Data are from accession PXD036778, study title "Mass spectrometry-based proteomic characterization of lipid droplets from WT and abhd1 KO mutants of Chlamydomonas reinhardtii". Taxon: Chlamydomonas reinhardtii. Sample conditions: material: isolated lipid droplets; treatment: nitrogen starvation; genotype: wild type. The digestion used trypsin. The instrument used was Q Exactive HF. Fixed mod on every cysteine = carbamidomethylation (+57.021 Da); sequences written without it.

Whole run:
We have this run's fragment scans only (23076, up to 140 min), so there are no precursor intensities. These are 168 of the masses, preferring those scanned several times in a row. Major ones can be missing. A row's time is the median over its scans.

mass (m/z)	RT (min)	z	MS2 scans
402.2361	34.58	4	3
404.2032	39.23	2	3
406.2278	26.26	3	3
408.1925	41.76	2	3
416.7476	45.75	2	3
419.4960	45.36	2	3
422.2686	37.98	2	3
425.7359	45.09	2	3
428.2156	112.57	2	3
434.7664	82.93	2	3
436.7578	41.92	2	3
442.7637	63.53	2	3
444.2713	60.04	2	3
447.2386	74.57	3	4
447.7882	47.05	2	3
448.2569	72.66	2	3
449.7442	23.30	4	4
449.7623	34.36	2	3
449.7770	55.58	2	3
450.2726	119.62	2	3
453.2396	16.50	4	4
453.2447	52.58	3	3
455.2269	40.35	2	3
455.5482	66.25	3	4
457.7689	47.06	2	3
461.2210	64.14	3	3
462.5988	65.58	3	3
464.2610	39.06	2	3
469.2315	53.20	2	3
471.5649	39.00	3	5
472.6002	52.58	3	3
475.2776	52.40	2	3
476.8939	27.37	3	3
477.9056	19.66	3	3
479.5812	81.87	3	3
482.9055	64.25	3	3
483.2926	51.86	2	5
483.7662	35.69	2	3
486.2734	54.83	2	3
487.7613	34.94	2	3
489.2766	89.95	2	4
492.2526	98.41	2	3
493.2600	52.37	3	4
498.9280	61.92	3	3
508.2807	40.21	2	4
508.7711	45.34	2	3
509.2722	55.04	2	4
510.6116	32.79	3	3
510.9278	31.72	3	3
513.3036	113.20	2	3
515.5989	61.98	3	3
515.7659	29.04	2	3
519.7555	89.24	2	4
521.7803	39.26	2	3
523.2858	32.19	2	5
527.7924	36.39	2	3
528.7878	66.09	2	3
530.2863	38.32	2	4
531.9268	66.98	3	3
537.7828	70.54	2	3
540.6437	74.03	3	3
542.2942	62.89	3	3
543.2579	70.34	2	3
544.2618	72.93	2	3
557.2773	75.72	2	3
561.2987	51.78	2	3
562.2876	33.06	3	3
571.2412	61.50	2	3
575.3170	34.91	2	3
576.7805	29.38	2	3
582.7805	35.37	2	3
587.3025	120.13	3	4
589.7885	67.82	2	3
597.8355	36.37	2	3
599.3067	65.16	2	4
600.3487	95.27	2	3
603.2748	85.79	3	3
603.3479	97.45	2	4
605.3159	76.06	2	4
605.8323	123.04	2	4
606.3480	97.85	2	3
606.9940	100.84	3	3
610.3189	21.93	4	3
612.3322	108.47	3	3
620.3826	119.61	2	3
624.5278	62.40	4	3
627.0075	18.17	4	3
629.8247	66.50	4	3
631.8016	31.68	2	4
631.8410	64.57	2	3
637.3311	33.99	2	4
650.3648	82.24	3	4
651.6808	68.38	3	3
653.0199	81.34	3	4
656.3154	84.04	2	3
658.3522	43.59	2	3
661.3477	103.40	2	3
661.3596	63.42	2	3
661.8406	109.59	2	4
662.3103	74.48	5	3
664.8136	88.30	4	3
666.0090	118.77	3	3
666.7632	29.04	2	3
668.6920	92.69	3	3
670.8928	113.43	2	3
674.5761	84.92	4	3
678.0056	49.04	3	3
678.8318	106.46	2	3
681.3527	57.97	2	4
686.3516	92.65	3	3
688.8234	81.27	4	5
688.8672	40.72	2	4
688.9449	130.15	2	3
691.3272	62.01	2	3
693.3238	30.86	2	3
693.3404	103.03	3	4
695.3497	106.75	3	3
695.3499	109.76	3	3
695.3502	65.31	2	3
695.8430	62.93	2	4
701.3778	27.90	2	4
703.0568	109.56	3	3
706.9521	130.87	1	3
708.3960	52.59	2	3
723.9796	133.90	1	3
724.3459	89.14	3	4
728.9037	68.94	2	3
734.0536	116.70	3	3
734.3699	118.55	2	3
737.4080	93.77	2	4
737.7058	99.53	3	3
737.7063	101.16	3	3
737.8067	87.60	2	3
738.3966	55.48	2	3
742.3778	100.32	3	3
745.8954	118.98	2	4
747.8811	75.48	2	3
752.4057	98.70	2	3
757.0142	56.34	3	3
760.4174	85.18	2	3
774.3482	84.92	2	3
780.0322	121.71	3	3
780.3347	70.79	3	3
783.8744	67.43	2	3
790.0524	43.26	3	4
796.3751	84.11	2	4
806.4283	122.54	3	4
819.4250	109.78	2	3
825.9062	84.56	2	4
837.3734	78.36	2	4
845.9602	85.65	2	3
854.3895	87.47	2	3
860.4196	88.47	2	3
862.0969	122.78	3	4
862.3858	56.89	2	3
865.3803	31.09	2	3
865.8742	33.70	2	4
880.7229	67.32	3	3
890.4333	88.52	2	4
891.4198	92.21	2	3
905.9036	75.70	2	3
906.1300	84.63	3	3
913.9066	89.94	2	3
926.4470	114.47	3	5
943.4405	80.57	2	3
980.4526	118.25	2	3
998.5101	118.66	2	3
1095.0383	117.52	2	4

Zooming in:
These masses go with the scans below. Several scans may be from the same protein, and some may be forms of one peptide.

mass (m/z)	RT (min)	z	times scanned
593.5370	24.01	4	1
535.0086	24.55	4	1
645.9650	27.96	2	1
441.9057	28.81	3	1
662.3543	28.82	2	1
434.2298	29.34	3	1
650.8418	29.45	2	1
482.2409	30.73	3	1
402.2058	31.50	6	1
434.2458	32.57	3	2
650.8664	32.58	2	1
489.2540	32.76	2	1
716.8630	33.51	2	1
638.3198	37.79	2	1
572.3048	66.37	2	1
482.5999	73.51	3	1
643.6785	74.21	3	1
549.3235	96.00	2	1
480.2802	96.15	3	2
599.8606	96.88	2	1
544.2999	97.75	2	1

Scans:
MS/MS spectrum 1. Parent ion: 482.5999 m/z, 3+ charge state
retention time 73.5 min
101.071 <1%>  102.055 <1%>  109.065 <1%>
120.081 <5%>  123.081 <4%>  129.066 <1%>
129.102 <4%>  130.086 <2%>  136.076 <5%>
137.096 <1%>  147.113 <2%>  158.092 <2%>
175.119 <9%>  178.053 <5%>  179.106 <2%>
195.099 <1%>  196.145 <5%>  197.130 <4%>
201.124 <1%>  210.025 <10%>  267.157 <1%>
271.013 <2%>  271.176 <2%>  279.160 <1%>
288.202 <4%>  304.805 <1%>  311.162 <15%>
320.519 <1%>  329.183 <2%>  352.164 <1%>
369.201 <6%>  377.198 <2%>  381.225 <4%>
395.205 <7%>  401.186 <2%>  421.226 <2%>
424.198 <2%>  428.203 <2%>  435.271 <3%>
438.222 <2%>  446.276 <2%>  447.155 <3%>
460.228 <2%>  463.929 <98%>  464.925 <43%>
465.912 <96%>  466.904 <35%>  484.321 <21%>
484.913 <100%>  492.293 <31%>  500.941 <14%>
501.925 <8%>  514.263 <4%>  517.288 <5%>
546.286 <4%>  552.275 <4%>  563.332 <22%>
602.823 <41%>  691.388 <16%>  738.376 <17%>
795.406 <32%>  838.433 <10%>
First choice: QILREDGAAGFLR, 0.99
From: Mitochondrial carrier protein (CHLRE_02g092050v5, A0A2K3E177)
Ion assignments: 602.823 y11^2, 795.406 b7-17, 492.293 y4, 563.332 y5, 738.376 b6-17, 691.388 y7, 175.119 y1, 395.205 y8-17^2, 369.201 b6-18^2, 120.081 imm. F, 546.286 y10^2, 514.263 int. LRED, 288.202 y2, 435.271 y3, 271.176 y2-17, 158.092 y1-17, 101.071 a1, 102.055 imm. E

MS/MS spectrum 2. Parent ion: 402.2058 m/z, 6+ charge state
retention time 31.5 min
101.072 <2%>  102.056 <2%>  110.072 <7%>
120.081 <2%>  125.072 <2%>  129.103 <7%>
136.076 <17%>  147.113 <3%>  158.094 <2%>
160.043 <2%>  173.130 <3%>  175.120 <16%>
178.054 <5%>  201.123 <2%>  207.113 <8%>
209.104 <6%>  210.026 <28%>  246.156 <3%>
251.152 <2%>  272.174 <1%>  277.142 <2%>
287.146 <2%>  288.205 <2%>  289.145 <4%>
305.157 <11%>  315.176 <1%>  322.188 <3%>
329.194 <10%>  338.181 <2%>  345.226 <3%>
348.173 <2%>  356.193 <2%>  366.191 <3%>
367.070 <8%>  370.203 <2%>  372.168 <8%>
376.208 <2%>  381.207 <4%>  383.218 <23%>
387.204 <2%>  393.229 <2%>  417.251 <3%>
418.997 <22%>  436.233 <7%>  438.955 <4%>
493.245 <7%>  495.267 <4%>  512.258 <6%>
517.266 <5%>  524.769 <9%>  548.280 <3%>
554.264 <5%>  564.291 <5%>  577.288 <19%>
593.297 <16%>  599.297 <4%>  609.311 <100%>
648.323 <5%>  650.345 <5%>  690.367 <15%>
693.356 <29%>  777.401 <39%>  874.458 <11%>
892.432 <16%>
First choice: AYAHLNQQPSLHRPADPEHAR, 0.90
From: AB hydrolase-1 domain-containing protein (CHLRE_06g278119v5, A0A2K3DNW7)
Ion assignments: 609.311 y5, 693.356 y12^2, 383.218 y3, 136.076 imm. Y, 892.432 y8, 175.120 y1, 593.297 y10^2, 305.157 y5^2, 524.769 y9^2, 207.113 a2, 372.168 int. YAH, 436.233 int. AHLN, 110.072 imm. H, 209.104 int. AH, 512.258 y4, 366.191 y3-17, 173.130 int. SL-28, 246.156 y2, 322.188 int. AHL, 338.181 int. SLH, 101.072 imm. Q, 158.094 y1-17, 251.152 int. HL, 102.056 imm. E, 201.123 int. SL, 356.193 int. LNQ

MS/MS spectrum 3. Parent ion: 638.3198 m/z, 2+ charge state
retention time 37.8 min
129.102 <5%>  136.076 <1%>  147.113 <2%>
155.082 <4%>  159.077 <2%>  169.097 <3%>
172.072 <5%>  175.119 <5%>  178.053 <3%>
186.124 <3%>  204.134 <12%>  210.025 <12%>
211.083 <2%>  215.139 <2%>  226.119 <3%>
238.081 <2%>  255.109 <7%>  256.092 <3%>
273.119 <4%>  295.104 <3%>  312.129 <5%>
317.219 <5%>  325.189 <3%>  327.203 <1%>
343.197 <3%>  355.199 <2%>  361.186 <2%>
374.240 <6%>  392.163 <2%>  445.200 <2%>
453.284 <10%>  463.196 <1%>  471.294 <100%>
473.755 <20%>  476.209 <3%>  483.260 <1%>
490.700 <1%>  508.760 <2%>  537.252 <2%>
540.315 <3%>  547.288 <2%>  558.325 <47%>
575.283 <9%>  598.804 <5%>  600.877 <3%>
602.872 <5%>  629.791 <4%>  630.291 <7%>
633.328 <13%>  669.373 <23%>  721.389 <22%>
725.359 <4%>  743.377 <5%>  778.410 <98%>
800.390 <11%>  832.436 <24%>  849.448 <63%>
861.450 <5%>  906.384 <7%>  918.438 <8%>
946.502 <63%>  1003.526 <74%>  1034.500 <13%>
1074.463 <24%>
First choice: NGTGPAGYSPGIGK, 0.99
From: Chlorophyll a-b binding protein, chloroplastic (lhcb5, Q9FEK6)
Ion assignments: 471.294 y5, 778.410 y8, 1003.526 y11, 849.448 y9, 946.502 y10, 558.325 y6, 721.389 y7, 473.755 y10^2, 204.134 y2, 255.109 b3-18, 374.240 y4, 312.129 b4-18, 317.219 y3, 172.072 b2, 129.102 y1-18, 155.082 int. GP, 273.119 b3, 226.119 int. GPA, 325.189 int. PGIG, 256.092 b3-17, 186.124 y2-18, 540.315 y6-18, 169.097 int. PA, 147.113 y1, 159.077 int. GT, 355.199 int. SPGI, 136.076 imm. Y

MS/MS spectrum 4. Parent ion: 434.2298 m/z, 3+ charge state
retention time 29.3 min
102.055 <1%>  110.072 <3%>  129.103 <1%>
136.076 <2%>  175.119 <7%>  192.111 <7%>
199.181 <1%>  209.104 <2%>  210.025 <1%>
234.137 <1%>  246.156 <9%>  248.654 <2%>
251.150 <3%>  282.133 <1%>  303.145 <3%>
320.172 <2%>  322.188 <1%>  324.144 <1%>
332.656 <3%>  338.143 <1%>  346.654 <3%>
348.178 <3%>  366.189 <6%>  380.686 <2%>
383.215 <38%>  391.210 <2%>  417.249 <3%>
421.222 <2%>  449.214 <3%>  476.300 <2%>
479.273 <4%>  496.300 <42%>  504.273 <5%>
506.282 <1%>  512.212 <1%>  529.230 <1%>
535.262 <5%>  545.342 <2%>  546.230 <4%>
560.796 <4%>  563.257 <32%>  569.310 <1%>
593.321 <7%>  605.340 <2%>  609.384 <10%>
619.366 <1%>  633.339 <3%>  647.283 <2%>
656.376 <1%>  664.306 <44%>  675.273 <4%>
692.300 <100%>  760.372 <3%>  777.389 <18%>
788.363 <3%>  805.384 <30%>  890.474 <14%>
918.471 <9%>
First choice: YRENELLHAR, 0.99
From: Chlorophyll a-b binding protein, chloroplastic (lhcb5, Q9FEK6)
Ion assignments: 692.300 b5, 664.306 a5, 496.300 y4, 383.215 y3, 563.257 b4, 805.384 b6, 777.389 a6, 890.474 a7, 609.384 y5, 246.156 y2, 918.471 b7, 175.119 y1, 192.111 y3^2, 366.189 y3-17, 535.262 a4, 560.796 y9-17^2, 675.273 b5-17, 546.230 b4-17, 479.273 y4-17, 251.150 int. LH, 788.363 b6-17, 449.214 b3, 303.145 b2-17, 346.654 b5^2, 110.072 imm. H, 209.104 int. HA, 136.076 imm. Y, 320.172 b2, 248.654 y4^2, 421.222 a3, 322.188 int. LHA, 102.055 imm. E, 569.310 y9^2, 282.133 b4^2, 338.143 b5-17^2

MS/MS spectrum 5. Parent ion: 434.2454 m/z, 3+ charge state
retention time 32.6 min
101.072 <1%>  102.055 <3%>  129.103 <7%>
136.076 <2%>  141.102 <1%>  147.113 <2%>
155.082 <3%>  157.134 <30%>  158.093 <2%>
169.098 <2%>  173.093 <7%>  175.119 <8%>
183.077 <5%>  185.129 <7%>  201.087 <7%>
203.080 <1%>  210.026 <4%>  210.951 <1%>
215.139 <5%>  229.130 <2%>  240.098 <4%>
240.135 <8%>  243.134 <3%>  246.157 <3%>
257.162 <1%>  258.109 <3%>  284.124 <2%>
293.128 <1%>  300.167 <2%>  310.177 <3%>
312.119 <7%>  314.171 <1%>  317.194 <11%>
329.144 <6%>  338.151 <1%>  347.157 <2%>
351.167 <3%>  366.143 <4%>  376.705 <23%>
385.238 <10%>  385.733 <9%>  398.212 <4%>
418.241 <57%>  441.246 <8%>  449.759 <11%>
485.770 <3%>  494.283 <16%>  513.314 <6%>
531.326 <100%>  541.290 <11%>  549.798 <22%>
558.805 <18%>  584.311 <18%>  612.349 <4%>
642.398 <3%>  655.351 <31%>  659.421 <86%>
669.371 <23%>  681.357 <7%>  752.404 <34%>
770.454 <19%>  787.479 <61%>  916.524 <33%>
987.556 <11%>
First choice: AIEAEQKLTAAR, 0.99
From: ATP synthase subunit b, chloroplastic (atpF, Q8HTL5)
Ion assignments: 531.326 y5, 659.421 y6, 787.479 y7, 418.241 y4, 916.524 y8, 157.134 a2, 376.705 b7-18^2, 549.798 y10-18^2, 770.454 y7-17, 558.805 y10^2, 494.283 y9^2, 987.556 y9, 317.194 y3, 449.759 y8-18^2, 385.238 y7-18^2, 385.733 y7-17^2, 175.119 y1, 201.087 int. EA, 173.093 int. TA, 185.129 b2, 513.314 y5-18, 329.144 int. AEQ, 183.077 int. EA-18, 215.139 int. LT, 240.098 int. EQ-18, 642.398 y6-17, 243.134 int. IE, 246.157 y2, 155.082 int. TA-18, 485.770 y9-17^2, 102.055 imm. E, 258.109 int. EQ, 229.130 y2-17, 158.093 y1-17, 300.167 y3-17, 314.171 b3, 257.162 y5-18^2, 101.072 imm. Q

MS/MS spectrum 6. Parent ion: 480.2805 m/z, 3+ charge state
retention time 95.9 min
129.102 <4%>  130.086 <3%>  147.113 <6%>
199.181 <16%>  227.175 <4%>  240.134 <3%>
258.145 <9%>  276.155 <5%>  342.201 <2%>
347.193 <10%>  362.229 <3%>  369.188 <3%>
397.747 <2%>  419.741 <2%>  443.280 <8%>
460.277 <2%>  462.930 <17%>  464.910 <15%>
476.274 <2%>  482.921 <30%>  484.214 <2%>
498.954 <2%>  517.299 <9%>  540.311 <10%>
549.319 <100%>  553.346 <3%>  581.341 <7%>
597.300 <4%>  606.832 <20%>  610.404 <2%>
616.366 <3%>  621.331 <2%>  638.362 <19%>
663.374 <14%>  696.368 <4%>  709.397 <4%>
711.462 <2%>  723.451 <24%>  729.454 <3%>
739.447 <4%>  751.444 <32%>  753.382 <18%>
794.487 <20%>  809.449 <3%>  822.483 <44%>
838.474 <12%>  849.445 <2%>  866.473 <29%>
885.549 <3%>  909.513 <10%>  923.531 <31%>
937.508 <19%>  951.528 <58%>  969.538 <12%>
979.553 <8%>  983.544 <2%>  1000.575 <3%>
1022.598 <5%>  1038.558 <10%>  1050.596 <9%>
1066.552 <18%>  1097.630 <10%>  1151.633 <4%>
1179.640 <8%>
First choice: LLDPDRLVGIAEK, 0.99
From: Cytochrome c oxidase polypeptide II (cox2a, Q9AU05)
Ion assignments: 549.319 y10^2, 606.832 y11^2, 638.362 int. PDRLVG, 199.181 a2, 663.374 y12^2, 1097.630 y10, 347.193 y3, 540.311 y10-18^2, 517.299 y5, 258.145 y2-18, 979.553 b9, 443.280 y8^2, 581.341 int. PDRLV, 147.113 y1, 276.155 y2, 129.102 y1-18, 227.175 b2, 130.086 y1-17, 729.454 y7, 616.366 y6, 369.188 int. PDR, 1000.575 y9, 885.549 y8, 983.544 y9-17, 484.214 int. DPDR, 460.277 y4, 342.201 b3

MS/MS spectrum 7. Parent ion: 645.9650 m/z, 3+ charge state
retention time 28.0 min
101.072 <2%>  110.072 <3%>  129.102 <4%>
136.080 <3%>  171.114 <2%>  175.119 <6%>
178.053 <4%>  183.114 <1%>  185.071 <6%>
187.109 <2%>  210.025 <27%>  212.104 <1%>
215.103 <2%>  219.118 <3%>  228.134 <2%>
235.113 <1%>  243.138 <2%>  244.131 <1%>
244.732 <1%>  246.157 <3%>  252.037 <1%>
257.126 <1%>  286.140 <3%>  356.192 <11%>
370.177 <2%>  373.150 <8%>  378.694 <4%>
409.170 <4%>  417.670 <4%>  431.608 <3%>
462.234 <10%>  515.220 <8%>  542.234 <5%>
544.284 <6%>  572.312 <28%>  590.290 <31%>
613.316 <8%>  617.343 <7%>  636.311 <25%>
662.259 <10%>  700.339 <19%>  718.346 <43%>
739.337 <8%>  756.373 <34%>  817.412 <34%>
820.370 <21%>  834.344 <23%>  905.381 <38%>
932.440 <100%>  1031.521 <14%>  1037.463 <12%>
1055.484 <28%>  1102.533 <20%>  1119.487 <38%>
First choice: QRDDM[Oxidation]TAAVDVQQSEAR, 0.99
From: Clp R domain-containing protein (CHLRE_11g467575v5, A0A2K3D7B7)
Ion assignments: 932.440 y8, 718.346 y6, 1119.487 b10, 905.381 b8, 817.412 y7, 590.290 y5, 1055.484 b10-64, 834.344 b7, 1102.533 y10, 700.339 y6-18, 1031.521 y9, 356.192 int. VQQ, 662.259 b5, 462.234 y4, 515.220 b4, 373.150 b6-18^2, 175.119 y1, 417.670 b7^2, 286.140 int. AVD, 246.157 y2, 228.134 int. VQ, 187.109 int. VD-28, 101.072 a1, 171.114 int. AV, 215.103 int. VD, 257.126 int. QQ, 244.131 int. TAA

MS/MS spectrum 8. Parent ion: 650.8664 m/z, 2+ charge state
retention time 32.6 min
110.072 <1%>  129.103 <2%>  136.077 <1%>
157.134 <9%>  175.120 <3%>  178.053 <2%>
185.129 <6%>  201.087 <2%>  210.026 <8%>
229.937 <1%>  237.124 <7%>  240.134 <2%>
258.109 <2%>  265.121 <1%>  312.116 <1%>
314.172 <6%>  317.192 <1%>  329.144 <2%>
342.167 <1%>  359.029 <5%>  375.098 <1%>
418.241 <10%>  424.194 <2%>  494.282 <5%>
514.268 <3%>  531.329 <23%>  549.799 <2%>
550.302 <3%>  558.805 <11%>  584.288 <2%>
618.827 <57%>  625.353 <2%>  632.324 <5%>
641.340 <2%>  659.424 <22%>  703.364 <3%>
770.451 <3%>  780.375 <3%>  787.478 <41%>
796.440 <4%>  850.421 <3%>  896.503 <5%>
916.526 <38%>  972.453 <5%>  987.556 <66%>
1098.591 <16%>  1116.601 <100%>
The same neutral mass as scan 5, in a different charge state and at about the same time. Shared peaks include that scan's y4, y5, y6, y7, y8, y9, y9^2 and y10^2.
First choice: AIEAEQKLTAAR, 0.99
From: ATP synthase subunit b, chloroplastic (atpF, Q8HTL5)
Ion assignments: 1116.601 y10, 987.556 y9, 787.478 y7, 916.526 y8, 531.329 y5, 659.424 y6, 1098.591 y10-18, 558.805 y10^2, 418.241 y4, 157.134 a2, 314.172 b3, 185.129 b2, 494.282 y9^2, 175.120 y1, 770.451 y7-17, 549.799 y10-18^2, 329.144 int. AEQ, 258.109 int. EQ, 201.087 int. EA, 317.192 y3

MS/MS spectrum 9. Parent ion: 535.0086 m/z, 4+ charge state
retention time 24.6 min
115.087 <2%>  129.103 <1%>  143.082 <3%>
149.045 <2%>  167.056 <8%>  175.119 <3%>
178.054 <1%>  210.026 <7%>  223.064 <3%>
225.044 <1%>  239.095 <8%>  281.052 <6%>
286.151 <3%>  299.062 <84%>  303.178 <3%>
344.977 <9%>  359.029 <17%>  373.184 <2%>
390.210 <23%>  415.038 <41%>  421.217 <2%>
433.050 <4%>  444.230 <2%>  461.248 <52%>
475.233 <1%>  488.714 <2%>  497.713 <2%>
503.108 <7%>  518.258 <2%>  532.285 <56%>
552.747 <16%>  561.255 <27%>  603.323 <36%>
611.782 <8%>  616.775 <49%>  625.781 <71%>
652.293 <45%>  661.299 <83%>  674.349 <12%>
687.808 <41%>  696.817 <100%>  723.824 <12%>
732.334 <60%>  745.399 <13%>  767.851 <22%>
First choice: EQEGHRQEQQAAAAAAASQR, 0.99
From: AB hydrolase-1 domain-containing protein (CHLRE_06g278119v5, A0A2K3DNW7)
Ion assignments: 696.817 b12^2, 661.299 b11^2, 625.781 b10^2, 732.334 b13^2, 532.285 y5, 461.248 y4, 616.775 b10-18^2, 652.293 b11-18^2, 687.808 b12-18^2, 603.323 y6, 390.210 y3, 767.851 b14^2, 552.747 b9-18^2, 745.399 y8, 723.824 b13-17^2, 175.119 y1, 286.151 y2-17, 143.082 int. AA, 303.178 y2, 115.087 int. AA-28, 373.184 y3-17, 488.714 b8-18^2

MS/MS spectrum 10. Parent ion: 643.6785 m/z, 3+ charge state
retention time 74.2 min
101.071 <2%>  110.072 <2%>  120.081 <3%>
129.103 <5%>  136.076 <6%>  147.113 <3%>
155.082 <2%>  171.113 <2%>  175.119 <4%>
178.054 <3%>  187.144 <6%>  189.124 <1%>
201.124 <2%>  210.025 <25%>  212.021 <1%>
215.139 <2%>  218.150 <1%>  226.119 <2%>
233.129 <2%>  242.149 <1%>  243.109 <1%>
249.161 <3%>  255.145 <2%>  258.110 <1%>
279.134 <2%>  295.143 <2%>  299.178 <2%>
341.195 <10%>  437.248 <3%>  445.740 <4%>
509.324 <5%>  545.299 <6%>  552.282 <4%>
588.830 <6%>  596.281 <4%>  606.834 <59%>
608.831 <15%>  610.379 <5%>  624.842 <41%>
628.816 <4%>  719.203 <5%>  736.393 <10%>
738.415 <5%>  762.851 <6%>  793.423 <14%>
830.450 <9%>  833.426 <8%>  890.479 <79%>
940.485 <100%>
First choice: AARPITQSDVPGAIDVYR, 0.99
From: Uncharacterized protein (CHLRE_12g527650v5, A0A2K3D4K4)
Ion assignments: 940.485 b9, 890.479 y8, 793.423 y7, 736.393 y6, 187.144 int. IT-28, 136.076 imm. Y, 738.415 b7, 509.324 b5, 610.379 b6, 175.119 y1, 445.740 y8^2, 552.282 y4, 437.248 y3, 215.139 int. IT, 299.178 b3, 226.119 int. PGA, 155.082 int. PG, 101.071 imm. Q, 242.149 int. GAI

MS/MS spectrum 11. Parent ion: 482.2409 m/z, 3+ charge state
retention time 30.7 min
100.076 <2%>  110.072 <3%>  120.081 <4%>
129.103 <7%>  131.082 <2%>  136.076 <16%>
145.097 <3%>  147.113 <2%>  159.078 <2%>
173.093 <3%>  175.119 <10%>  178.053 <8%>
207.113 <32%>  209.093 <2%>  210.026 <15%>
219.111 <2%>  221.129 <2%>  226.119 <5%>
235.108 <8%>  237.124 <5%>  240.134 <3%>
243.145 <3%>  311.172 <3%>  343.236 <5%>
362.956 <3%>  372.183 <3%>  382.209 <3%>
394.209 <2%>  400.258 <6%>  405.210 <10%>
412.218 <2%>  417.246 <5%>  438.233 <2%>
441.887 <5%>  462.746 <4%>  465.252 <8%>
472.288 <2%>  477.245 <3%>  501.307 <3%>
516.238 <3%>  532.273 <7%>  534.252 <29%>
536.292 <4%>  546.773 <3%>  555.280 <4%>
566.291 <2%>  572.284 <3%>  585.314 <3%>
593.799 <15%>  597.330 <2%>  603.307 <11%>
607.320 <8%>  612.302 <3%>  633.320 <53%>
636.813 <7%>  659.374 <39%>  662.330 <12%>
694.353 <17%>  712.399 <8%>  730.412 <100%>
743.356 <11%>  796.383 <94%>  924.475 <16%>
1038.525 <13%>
First choice: ATYANKYVETER, 0.99
From: carotenoid 9,10-dioxygenase (CHLRE_03g149650v5, A8J2Q9)
Ion assignments: 796.383 y6, 633.320 y5, 534.252 y4, 924.475 y7, 136.076 imm. Y, 1038.525 y8, 405.210 y3, 175.119 y1, 636.813 y10^2, 555.280 y9^2, 462.746 y7^2, 516.238 y4-18, 173.093 b2, 145.097 a2, 546.773 y9-17^2, 477.245 int. YANK
Looks chimeric with: SFAGTTGPVK [z=2] - 147.113 y1, 235.108 b2, 343.236 y3, 400.258 y4, 501.307 y5, 659.374 y7, 730.412 y8

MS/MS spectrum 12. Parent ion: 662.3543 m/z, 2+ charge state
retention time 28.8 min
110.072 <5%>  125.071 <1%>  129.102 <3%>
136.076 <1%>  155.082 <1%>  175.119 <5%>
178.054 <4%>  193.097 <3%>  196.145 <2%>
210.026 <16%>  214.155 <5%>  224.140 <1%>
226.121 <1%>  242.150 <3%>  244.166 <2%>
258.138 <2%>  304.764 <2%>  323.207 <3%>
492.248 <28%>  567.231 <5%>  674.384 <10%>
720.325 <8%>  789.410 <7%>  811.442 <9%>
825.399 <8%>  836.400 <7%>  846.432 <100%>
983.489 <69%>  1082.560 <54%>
First choice: QIVHGDETVVAR, 0.99
From: Mitochondrial carrier protein (CHLRE_02g092050v5, A0A2K3E177)
Ion assignments: 846.432 y8, 983.489 y9, 1082.560 y10, 492.248 y9^2, 674.384 y6, 789.410 y7, 214.155 a2, 110.072 imm. H, 175.119 y1, 242.150 b2, 323.207 b3-18, 224.140 b2-18

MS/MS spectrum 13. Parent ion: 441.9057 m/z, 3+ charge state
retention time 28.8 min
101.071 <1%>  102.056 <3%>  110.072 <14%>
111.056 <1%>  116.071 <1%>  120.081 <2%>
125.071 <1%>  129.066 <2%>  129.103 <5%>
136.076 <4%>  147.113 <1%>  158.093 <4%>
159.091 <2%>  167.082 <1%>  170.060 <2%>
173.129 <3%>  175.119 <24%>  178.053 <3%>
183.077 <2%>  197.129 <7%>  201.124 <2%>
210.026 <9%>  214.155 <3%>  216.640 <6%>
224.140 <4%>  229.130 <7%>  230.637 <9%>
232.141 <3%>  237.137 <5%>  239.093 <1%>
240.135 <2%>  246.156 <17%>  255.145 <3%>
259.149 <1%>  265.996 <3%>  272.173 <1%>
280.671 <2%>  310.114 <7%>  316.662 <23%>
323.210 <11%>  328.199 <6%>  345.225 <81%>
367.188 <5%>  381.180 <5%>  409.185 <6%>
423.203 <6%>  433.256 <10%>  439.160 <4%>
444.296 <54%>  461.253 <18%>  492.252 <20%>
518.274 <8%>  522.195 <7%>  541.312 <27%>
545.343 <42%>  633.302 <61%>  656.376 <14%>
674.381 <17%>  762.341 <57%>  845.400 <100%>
The same neutral mass as scan 12, in a different charge state and at about the same time. Shared peaks include that scan's y1, y6 and y9^2.
First choice: QIVHGDETVVAR, 0.99
From: Mitochondrial carrier protein (CHLRE_02g092050v5, A0A2K3E177)
Ion assignments: 345.225 y3, 633.302 b6-17, 762.341 b7-17, 444.296 y4, 545.343 y5, 175.119 y1, 316.662 b6-18^2, 492.252 y9^2, 461.253 b4-17, 246.156 y2, 674.381 y6, 656.376 y6-18, 110.072 imm. H, 323.210 b3-18, 230.637 b4-18^2, 518.274 b5-17, 310.114 int. HGD, 229.130 y2-17, 328.199 y3-17, 409.185 int. VHGD, 381.180 b7-18^2, 237.137 int. VH, 439.160 int. HGDE, 158.093 y1-17, 224.140 b2-18, 214.155 a2, 173.129 int. TV-28, 102.056 imm. E, 201.124 int. TV, 259.149 b5-18^2, 101.071 a1

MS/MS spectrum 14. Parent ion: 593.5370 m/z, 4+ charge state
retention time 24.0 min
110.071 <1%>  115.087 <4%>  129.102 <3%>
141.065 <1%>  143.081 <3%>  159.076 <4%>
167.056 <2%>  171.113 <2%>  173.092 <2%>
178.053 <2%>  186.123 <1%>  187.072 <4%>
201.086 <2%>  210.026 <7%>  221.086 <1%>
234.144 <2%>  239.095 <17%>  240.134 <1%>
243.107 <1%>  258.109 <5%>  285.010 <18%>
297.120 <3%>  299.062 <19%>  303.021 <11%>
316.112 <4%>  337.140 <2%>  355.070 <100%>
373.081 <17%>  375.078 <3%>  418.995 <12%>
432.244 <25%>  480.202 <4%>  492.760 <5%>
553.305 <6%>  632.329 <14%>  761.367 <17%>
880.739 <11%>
First choice: AADAEANAGKPKEEEVEAEPTSK, 0.90
From: Phosphate transporter (CHLRE_02g144750v5, A0A2K3E3U8)
Ion assignments: 432.244 y4, 761.367 y7, 632.329 y6, 258.109 b3, 316.112 int. DAE, 115.087 a2, 129.102 y1-18, 143.081 b2, 234.144 y2, 243.107 int. NAG

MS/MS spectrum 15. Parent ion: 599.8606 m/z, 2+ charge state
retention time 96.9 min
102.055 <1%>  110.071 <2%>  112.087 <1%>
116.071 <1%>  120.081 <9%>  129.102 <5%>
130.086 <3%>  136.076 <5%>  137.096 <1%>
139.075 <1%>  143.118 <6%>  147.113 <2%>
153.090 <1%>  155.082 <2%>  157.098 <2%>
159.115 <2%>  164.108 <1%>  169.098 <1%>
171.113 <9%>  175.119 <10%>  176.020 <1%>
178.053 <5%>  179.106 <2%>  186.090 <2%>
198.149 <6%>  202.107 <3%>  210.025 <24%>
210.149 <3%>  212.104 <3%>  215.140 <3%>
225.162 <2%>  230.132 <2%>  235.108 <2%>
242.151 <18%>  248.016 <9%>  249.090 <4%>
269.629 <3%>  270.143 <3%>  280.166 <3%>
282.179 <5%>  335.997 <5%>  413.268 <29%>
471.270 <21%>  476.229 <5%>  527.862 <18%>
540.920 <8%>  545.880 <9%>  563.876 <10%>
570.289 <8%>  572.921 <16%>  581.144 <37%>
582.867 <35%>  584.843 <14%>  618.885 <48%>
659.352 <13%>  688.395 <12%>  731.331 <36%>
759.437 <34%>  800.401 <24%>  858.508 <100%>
First choice: VAAVVAELGLTR, 0.95
From: ABC transporter domain-containing protein (CHLRE_16g693203v5, A0A2K3CSF0)
Ion assignments: 858.508 y8, 759.437 y7, 242.151 b3, 688.395 y6, 175.119 y1, 171.113 b2, 143.118 a2, 102.055 imm. E, 112.087 imm. R-17

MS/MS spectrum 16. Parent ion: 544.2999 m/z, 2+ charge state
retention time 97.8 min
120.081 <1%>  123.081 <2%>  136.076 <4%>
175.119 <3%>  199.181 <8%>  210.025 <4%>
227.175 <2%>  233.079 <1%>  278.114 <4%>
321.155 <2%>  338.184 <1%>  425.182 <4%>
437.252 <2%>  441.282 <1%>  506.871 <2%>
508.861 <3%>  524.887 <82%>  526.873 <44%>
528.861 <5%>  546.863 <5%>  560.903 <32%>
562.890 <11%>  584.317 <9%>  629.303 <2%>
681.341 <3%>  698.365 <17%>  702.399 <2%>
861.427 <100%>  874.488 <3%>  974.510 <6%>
First choice: LIYNFVYR, 0.99
From: AB hydrolase-1 domain-containing protein (CHLRE_06g278119v5, A0A2K3DNW7)
Ion assignments: 861.427 y6, 698.365 y5, 584.317 y4, 199.181 a2, 974.510 y7, 425.182 int. YNF, 278.114 int. YN, 136.076 imm. Y, 175.119 y1, 681.341 y5-17, 227.175 b2, 321.155 y2-17, 437.252 y3, 120.081 imm. F, 338.184 y2

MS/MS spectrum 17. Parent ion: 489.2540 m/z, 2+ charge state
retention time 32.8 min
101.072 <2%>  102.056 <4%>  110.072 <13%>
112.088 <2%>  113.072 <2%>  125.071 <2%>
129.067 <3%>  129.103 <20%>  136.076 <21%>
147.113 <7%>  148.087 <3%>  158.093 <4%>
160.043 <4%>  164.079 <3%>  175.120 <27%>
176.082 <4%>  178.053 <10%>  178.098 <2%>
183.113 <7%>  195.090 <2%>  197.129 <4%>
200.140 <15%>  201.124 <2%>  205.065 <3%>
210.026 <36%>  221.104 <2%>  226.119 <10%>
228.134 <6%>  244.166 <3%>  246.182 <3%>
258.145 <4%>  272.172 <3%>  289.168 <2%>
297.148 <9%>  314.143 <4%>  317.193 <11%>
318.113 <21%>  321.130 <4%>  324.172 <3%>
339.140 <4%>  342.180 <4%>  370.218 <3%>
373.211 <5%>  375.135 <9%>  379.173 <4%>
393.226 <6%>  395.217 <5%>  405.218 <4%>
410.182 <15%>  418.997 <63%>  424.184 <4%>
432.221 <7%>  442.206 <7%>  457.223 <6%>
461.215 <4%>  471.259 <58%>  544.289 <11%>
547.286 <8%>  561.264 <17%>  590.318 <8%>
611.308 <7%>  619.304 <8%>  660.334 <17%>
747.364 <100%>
First choice: not identified

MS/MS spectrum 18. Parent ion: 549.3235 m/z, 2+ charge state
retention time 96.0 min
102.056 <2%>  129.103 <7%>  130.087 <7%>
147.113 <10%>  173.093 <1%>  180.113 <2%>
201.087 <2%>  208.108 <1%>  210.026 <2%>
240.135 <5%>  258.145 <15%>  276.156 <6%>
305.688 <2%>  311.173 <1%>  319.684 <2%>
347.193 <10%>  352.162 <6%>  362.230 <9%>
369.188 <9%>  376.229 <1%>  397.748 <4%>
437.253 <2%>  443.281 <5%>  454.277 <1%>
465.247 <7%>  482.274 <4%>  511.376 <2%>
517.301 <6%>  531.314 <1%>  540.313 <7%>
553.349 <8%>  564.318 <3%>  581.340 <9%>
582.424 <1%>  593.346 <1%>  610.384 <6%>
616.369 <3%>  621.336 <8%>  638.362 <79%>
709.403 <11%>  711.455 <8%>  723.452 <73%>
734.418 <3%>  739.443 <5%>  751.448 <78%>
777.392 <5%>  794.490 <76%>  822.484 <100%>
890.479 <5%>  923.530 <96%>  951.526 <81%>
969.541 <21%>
Compared with scan 6, the neutral mass is about 341.19 Da lighter. Recurring here: that scan's y1, y2, y3, y5, y6 and y8^2. Moved by the same mass: that scan's b9 to 638.362 (b6 here).
First choice: PDRLVGIAEK, 0.90
From: Cytochrome c oxidase polypeptide II (cox2a, Q9AU05)
Ion assignments: 822.484 b8, 923.530 a9, 951.526 b9, 638.362 b6, 751.448 b7, 794.490 a8, 723.452 a7, 258.145 y2-18, 347.193 y3, 147.113 y1, 581.340 b5, 369.188 b3, 621.336 b6-17, 553.349 a5, 129.103 y1-18, 130.087 y1-17, 540.313 precursor-18^2, 465.247 b4-17, 276.156 y2, 517.301 y5, 352.162 b3-17, 443.281 y8^2, 482.274 b4, 564.318 b5-17, 734.418 b7-17, 616.369 y6, 319.684 b6^2, 102.056 imm. E, 201.087 int. AE, 376.229 b7^2, 311.173 b6-17^2, 454.277 a4, 173.093 int. AE-28

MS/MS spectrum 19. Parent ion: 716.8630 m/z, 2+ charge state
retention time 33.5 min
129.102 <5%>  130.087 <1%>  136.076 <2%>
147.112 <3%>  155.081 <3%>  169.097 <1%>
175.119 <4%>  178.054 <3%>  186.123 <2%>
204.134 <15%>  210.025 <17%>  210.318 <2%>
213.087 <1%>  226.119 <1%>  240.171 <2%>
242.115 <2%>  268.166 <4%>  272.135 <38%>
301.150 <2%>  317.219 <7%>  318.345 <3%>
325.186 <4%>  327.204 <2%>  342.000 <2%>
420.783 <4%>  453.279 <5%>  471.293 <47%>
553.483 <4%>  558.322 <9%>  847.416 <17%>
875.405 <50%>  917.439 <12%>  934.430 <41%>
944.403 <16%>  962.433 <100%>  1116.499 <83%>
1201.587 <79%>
Compared with scan 3, this peptide measures about 157.09 Da heavier. Recurring here: that scan's y1, y2, y3, y5 and y6.
First choice: RN[Deamidated]GTGPAGYSPGIGK, 0.90
From: Chlorophyll a-b binding protein, chloroplastic (lhcb5, Q9FEK6)
Ion assignments: 962.433 b10, 1116.499 b12, 875.405 b9, 471.293 y5, 272.135 b2, 204.134 y2, 558.322 y6, 317.219 y3, 129.102 y1-18, 268.166 int. PGI, 325.186 int. PGIG, 155.081 int. GP, 147.112 y1, 136.076 imm. Y, 186.123 y2-18, 242.115 int. SPG, 130.087 y1-17, 226.119 int. GPA, 169.097 int. PA

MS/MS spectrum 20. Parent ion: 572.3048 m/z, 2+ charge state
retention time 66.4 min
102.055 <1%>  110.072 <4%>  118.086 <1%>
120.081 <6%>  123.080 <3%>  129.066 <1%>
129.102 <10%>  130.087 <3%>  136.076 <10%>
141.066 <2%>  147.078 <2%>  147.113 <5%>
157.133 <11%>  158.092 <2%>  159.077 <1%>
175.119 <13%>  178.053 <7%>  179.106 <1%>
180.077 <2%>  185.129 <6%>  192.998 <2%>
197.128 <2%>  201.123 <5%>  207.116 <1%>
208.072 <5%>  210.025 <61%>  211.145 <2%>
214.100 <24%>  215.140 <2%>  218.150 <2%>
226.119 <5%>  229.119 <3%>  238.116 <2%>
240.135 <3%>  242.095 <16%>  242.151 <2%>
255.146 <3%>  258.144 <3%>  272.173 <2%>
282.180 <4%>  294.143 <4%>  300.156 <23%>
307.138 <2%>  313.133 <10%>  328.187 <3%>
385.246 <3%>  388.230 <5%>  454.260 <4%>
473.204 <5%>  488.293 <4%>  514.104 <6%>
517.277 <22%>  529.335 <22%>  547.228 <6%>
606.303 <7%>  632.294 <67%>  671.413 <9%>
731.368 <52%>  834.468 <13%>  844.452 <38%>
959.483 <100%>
First choice: AIDLVDEAAAR, 0.99
From: Clp R domain-containing protein (CHLRE_11g467575v5, A0A2K3D7B7)
Ion assignments: 959.483 y9, 632.294 y6, 731.368 y7, 844.452 y8, 300.156 b3, 517.277 y5, 175.119 y1, 157.133 a2, 185.129 b2, 201.123 int. ID-28, 388.230 y4, 229.119 int. ID, 328.187 int. DLV, 158.092 y1-17, 102.055 imm. E

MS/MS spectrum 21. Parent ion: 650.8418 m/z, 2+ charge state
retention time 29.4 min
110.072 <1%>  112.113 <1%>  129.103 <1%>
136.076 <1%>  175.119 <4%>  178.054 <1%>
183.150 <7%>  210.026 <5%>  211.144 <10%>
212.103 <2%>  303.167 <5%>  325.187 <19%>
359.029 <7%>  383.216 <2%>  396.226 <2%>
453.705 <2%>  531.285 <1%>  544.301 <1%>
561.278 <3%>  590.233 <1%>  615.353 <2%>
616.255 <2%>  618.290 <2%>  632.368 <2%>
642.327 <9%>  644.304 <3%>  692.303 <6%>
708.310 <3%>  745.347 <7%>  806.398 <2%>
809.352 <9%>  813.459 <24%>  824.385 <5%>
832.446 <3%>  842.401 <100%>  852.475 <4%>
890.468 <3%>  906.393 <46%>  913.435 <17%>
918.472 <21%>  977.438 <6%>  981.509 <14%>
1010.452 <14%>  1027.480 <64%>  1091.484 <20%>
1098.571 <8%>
Same neutral mass as scan 4, in a different charge state and at about the same time. The peaks in common include scan 4's b5, b7, y1 and y3.
First choice: YRENELLHAR, 0.90
From: Chlorophyll a-b binding protein, chloroplastic (lhcb5, Q9FEK6)
Ion assignments: 918.472 b7, 981.509 y8, 642.327 precursor-17^2, 692.303 b5, 175.119 y1, 852.475 y7, 383.216 y3, 110.072 imm. H, 136.076 imm. Y

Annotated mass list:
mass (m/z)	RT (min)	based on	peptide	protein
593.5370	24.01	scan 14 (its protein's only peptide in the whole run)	AADAEANAGKPKEEEVEAEPTSK	Phosphate transporter (A0A2K3E3U8) (rests on one peptide)
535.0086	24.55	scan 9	EQEGHRQEQQAAAAAAASQR	AB hydrolase-1 domain-containing protein (A0A2K3DNW7)
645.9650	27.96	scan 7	QRDDM[Oxidation]TAAVDVQQSEAR	Clp R domain-containing protein (A0A2K3D7B7)
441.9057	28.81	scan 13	QIVHGDETVVAR	Mitochondrial carrier protein (A0A2K3E177)
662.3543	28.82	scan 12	QIVHGDETVVAR	Mitochondrial carrier protein (A0A2K3E177)
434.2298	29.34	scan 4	YRENELLHAR	lhcb5
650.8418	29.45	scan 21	YRENELLHAR	lhcb5
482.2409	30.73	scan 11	ATYANKYVETER	carotenoid 9,10-dioxygenase (A8J2Q9)
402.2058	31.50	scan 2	AYAHLNQQPSLHRPADPEHAR	AB hydrolase-1 domain-containing protein (A0A2K3DNW7)
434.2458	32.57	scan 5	AIEAEQKLTAAR	atpF
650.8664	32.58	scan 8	AIEAEQKLTAAR	atpF
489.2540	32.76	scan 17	unknown	-
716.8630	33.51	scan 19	RN[Deamidated]GTGPAGYSPGIGK	lhcb5
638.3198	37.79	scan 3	NGTGPAGYSPGIGK	lhcb5
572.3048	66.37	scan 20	AIDLVDEAAAR	Clp R domain-containing protein (A0A2K3D7B7)
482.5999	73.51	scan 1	QILREDGAAGFLR	Mitochondrial carrier protein (A0A2K3E177)
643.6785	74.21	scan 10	AARPITQSDVPGAIDVYR	Uncharacterized protein (A0A2K3D4K4)
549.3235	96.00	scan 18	PDRLVGIAEK	cox2a
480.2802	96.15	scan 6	LLDPDRLVGIAEK	cox2a
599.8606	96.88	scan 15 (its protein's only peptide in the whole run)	VAAVVAELGLTR	ABC transporter domain-containing protein (A0A2K3CSF0) (rests on one peptide)
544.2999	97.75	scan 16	LIYNFVYR	AB hydrolase-1 domain-containing protein (A0A2K3DNW7)

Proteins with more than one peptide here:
- Scans 1, 12 and 13: 2 peptides of Mitochondrial carrier protein (CHLRE_02g092050v5, A0A2K3E177). These scans cover residues 102-113 and 323-335 of its 368 residues.
- Scans 2, 9 and 16: 3 peptides of AB hydrolase-1 domain-containing protein (CHLRE_06g278119v5, A0A2K3DNW7). These scans cover residues 27-47, 215-234 and 358-365 of its 504 residues.
- Scans 3, 4, 19 and 21: 3 peptides of Chlorophyll a-b binding protein, chloroplastic (lhcb5, Q9FEK6). These scans cover residues 100-109 and 184-198 of its 289 residues.
- Scans 6 and 18: 2 peptides of Cytochrome c oxidase polypeptide II (cox2a, Q9AU05). These scans cover residues 268-280 of its 284 residues.
- Scans 7 and 20: 2 peptides of Clp R domain-containing protein (CHLRE_11g467575v5, A0A2K3D7B7). These scans cover residues 427-437 and 513-529 of its 1085 residues.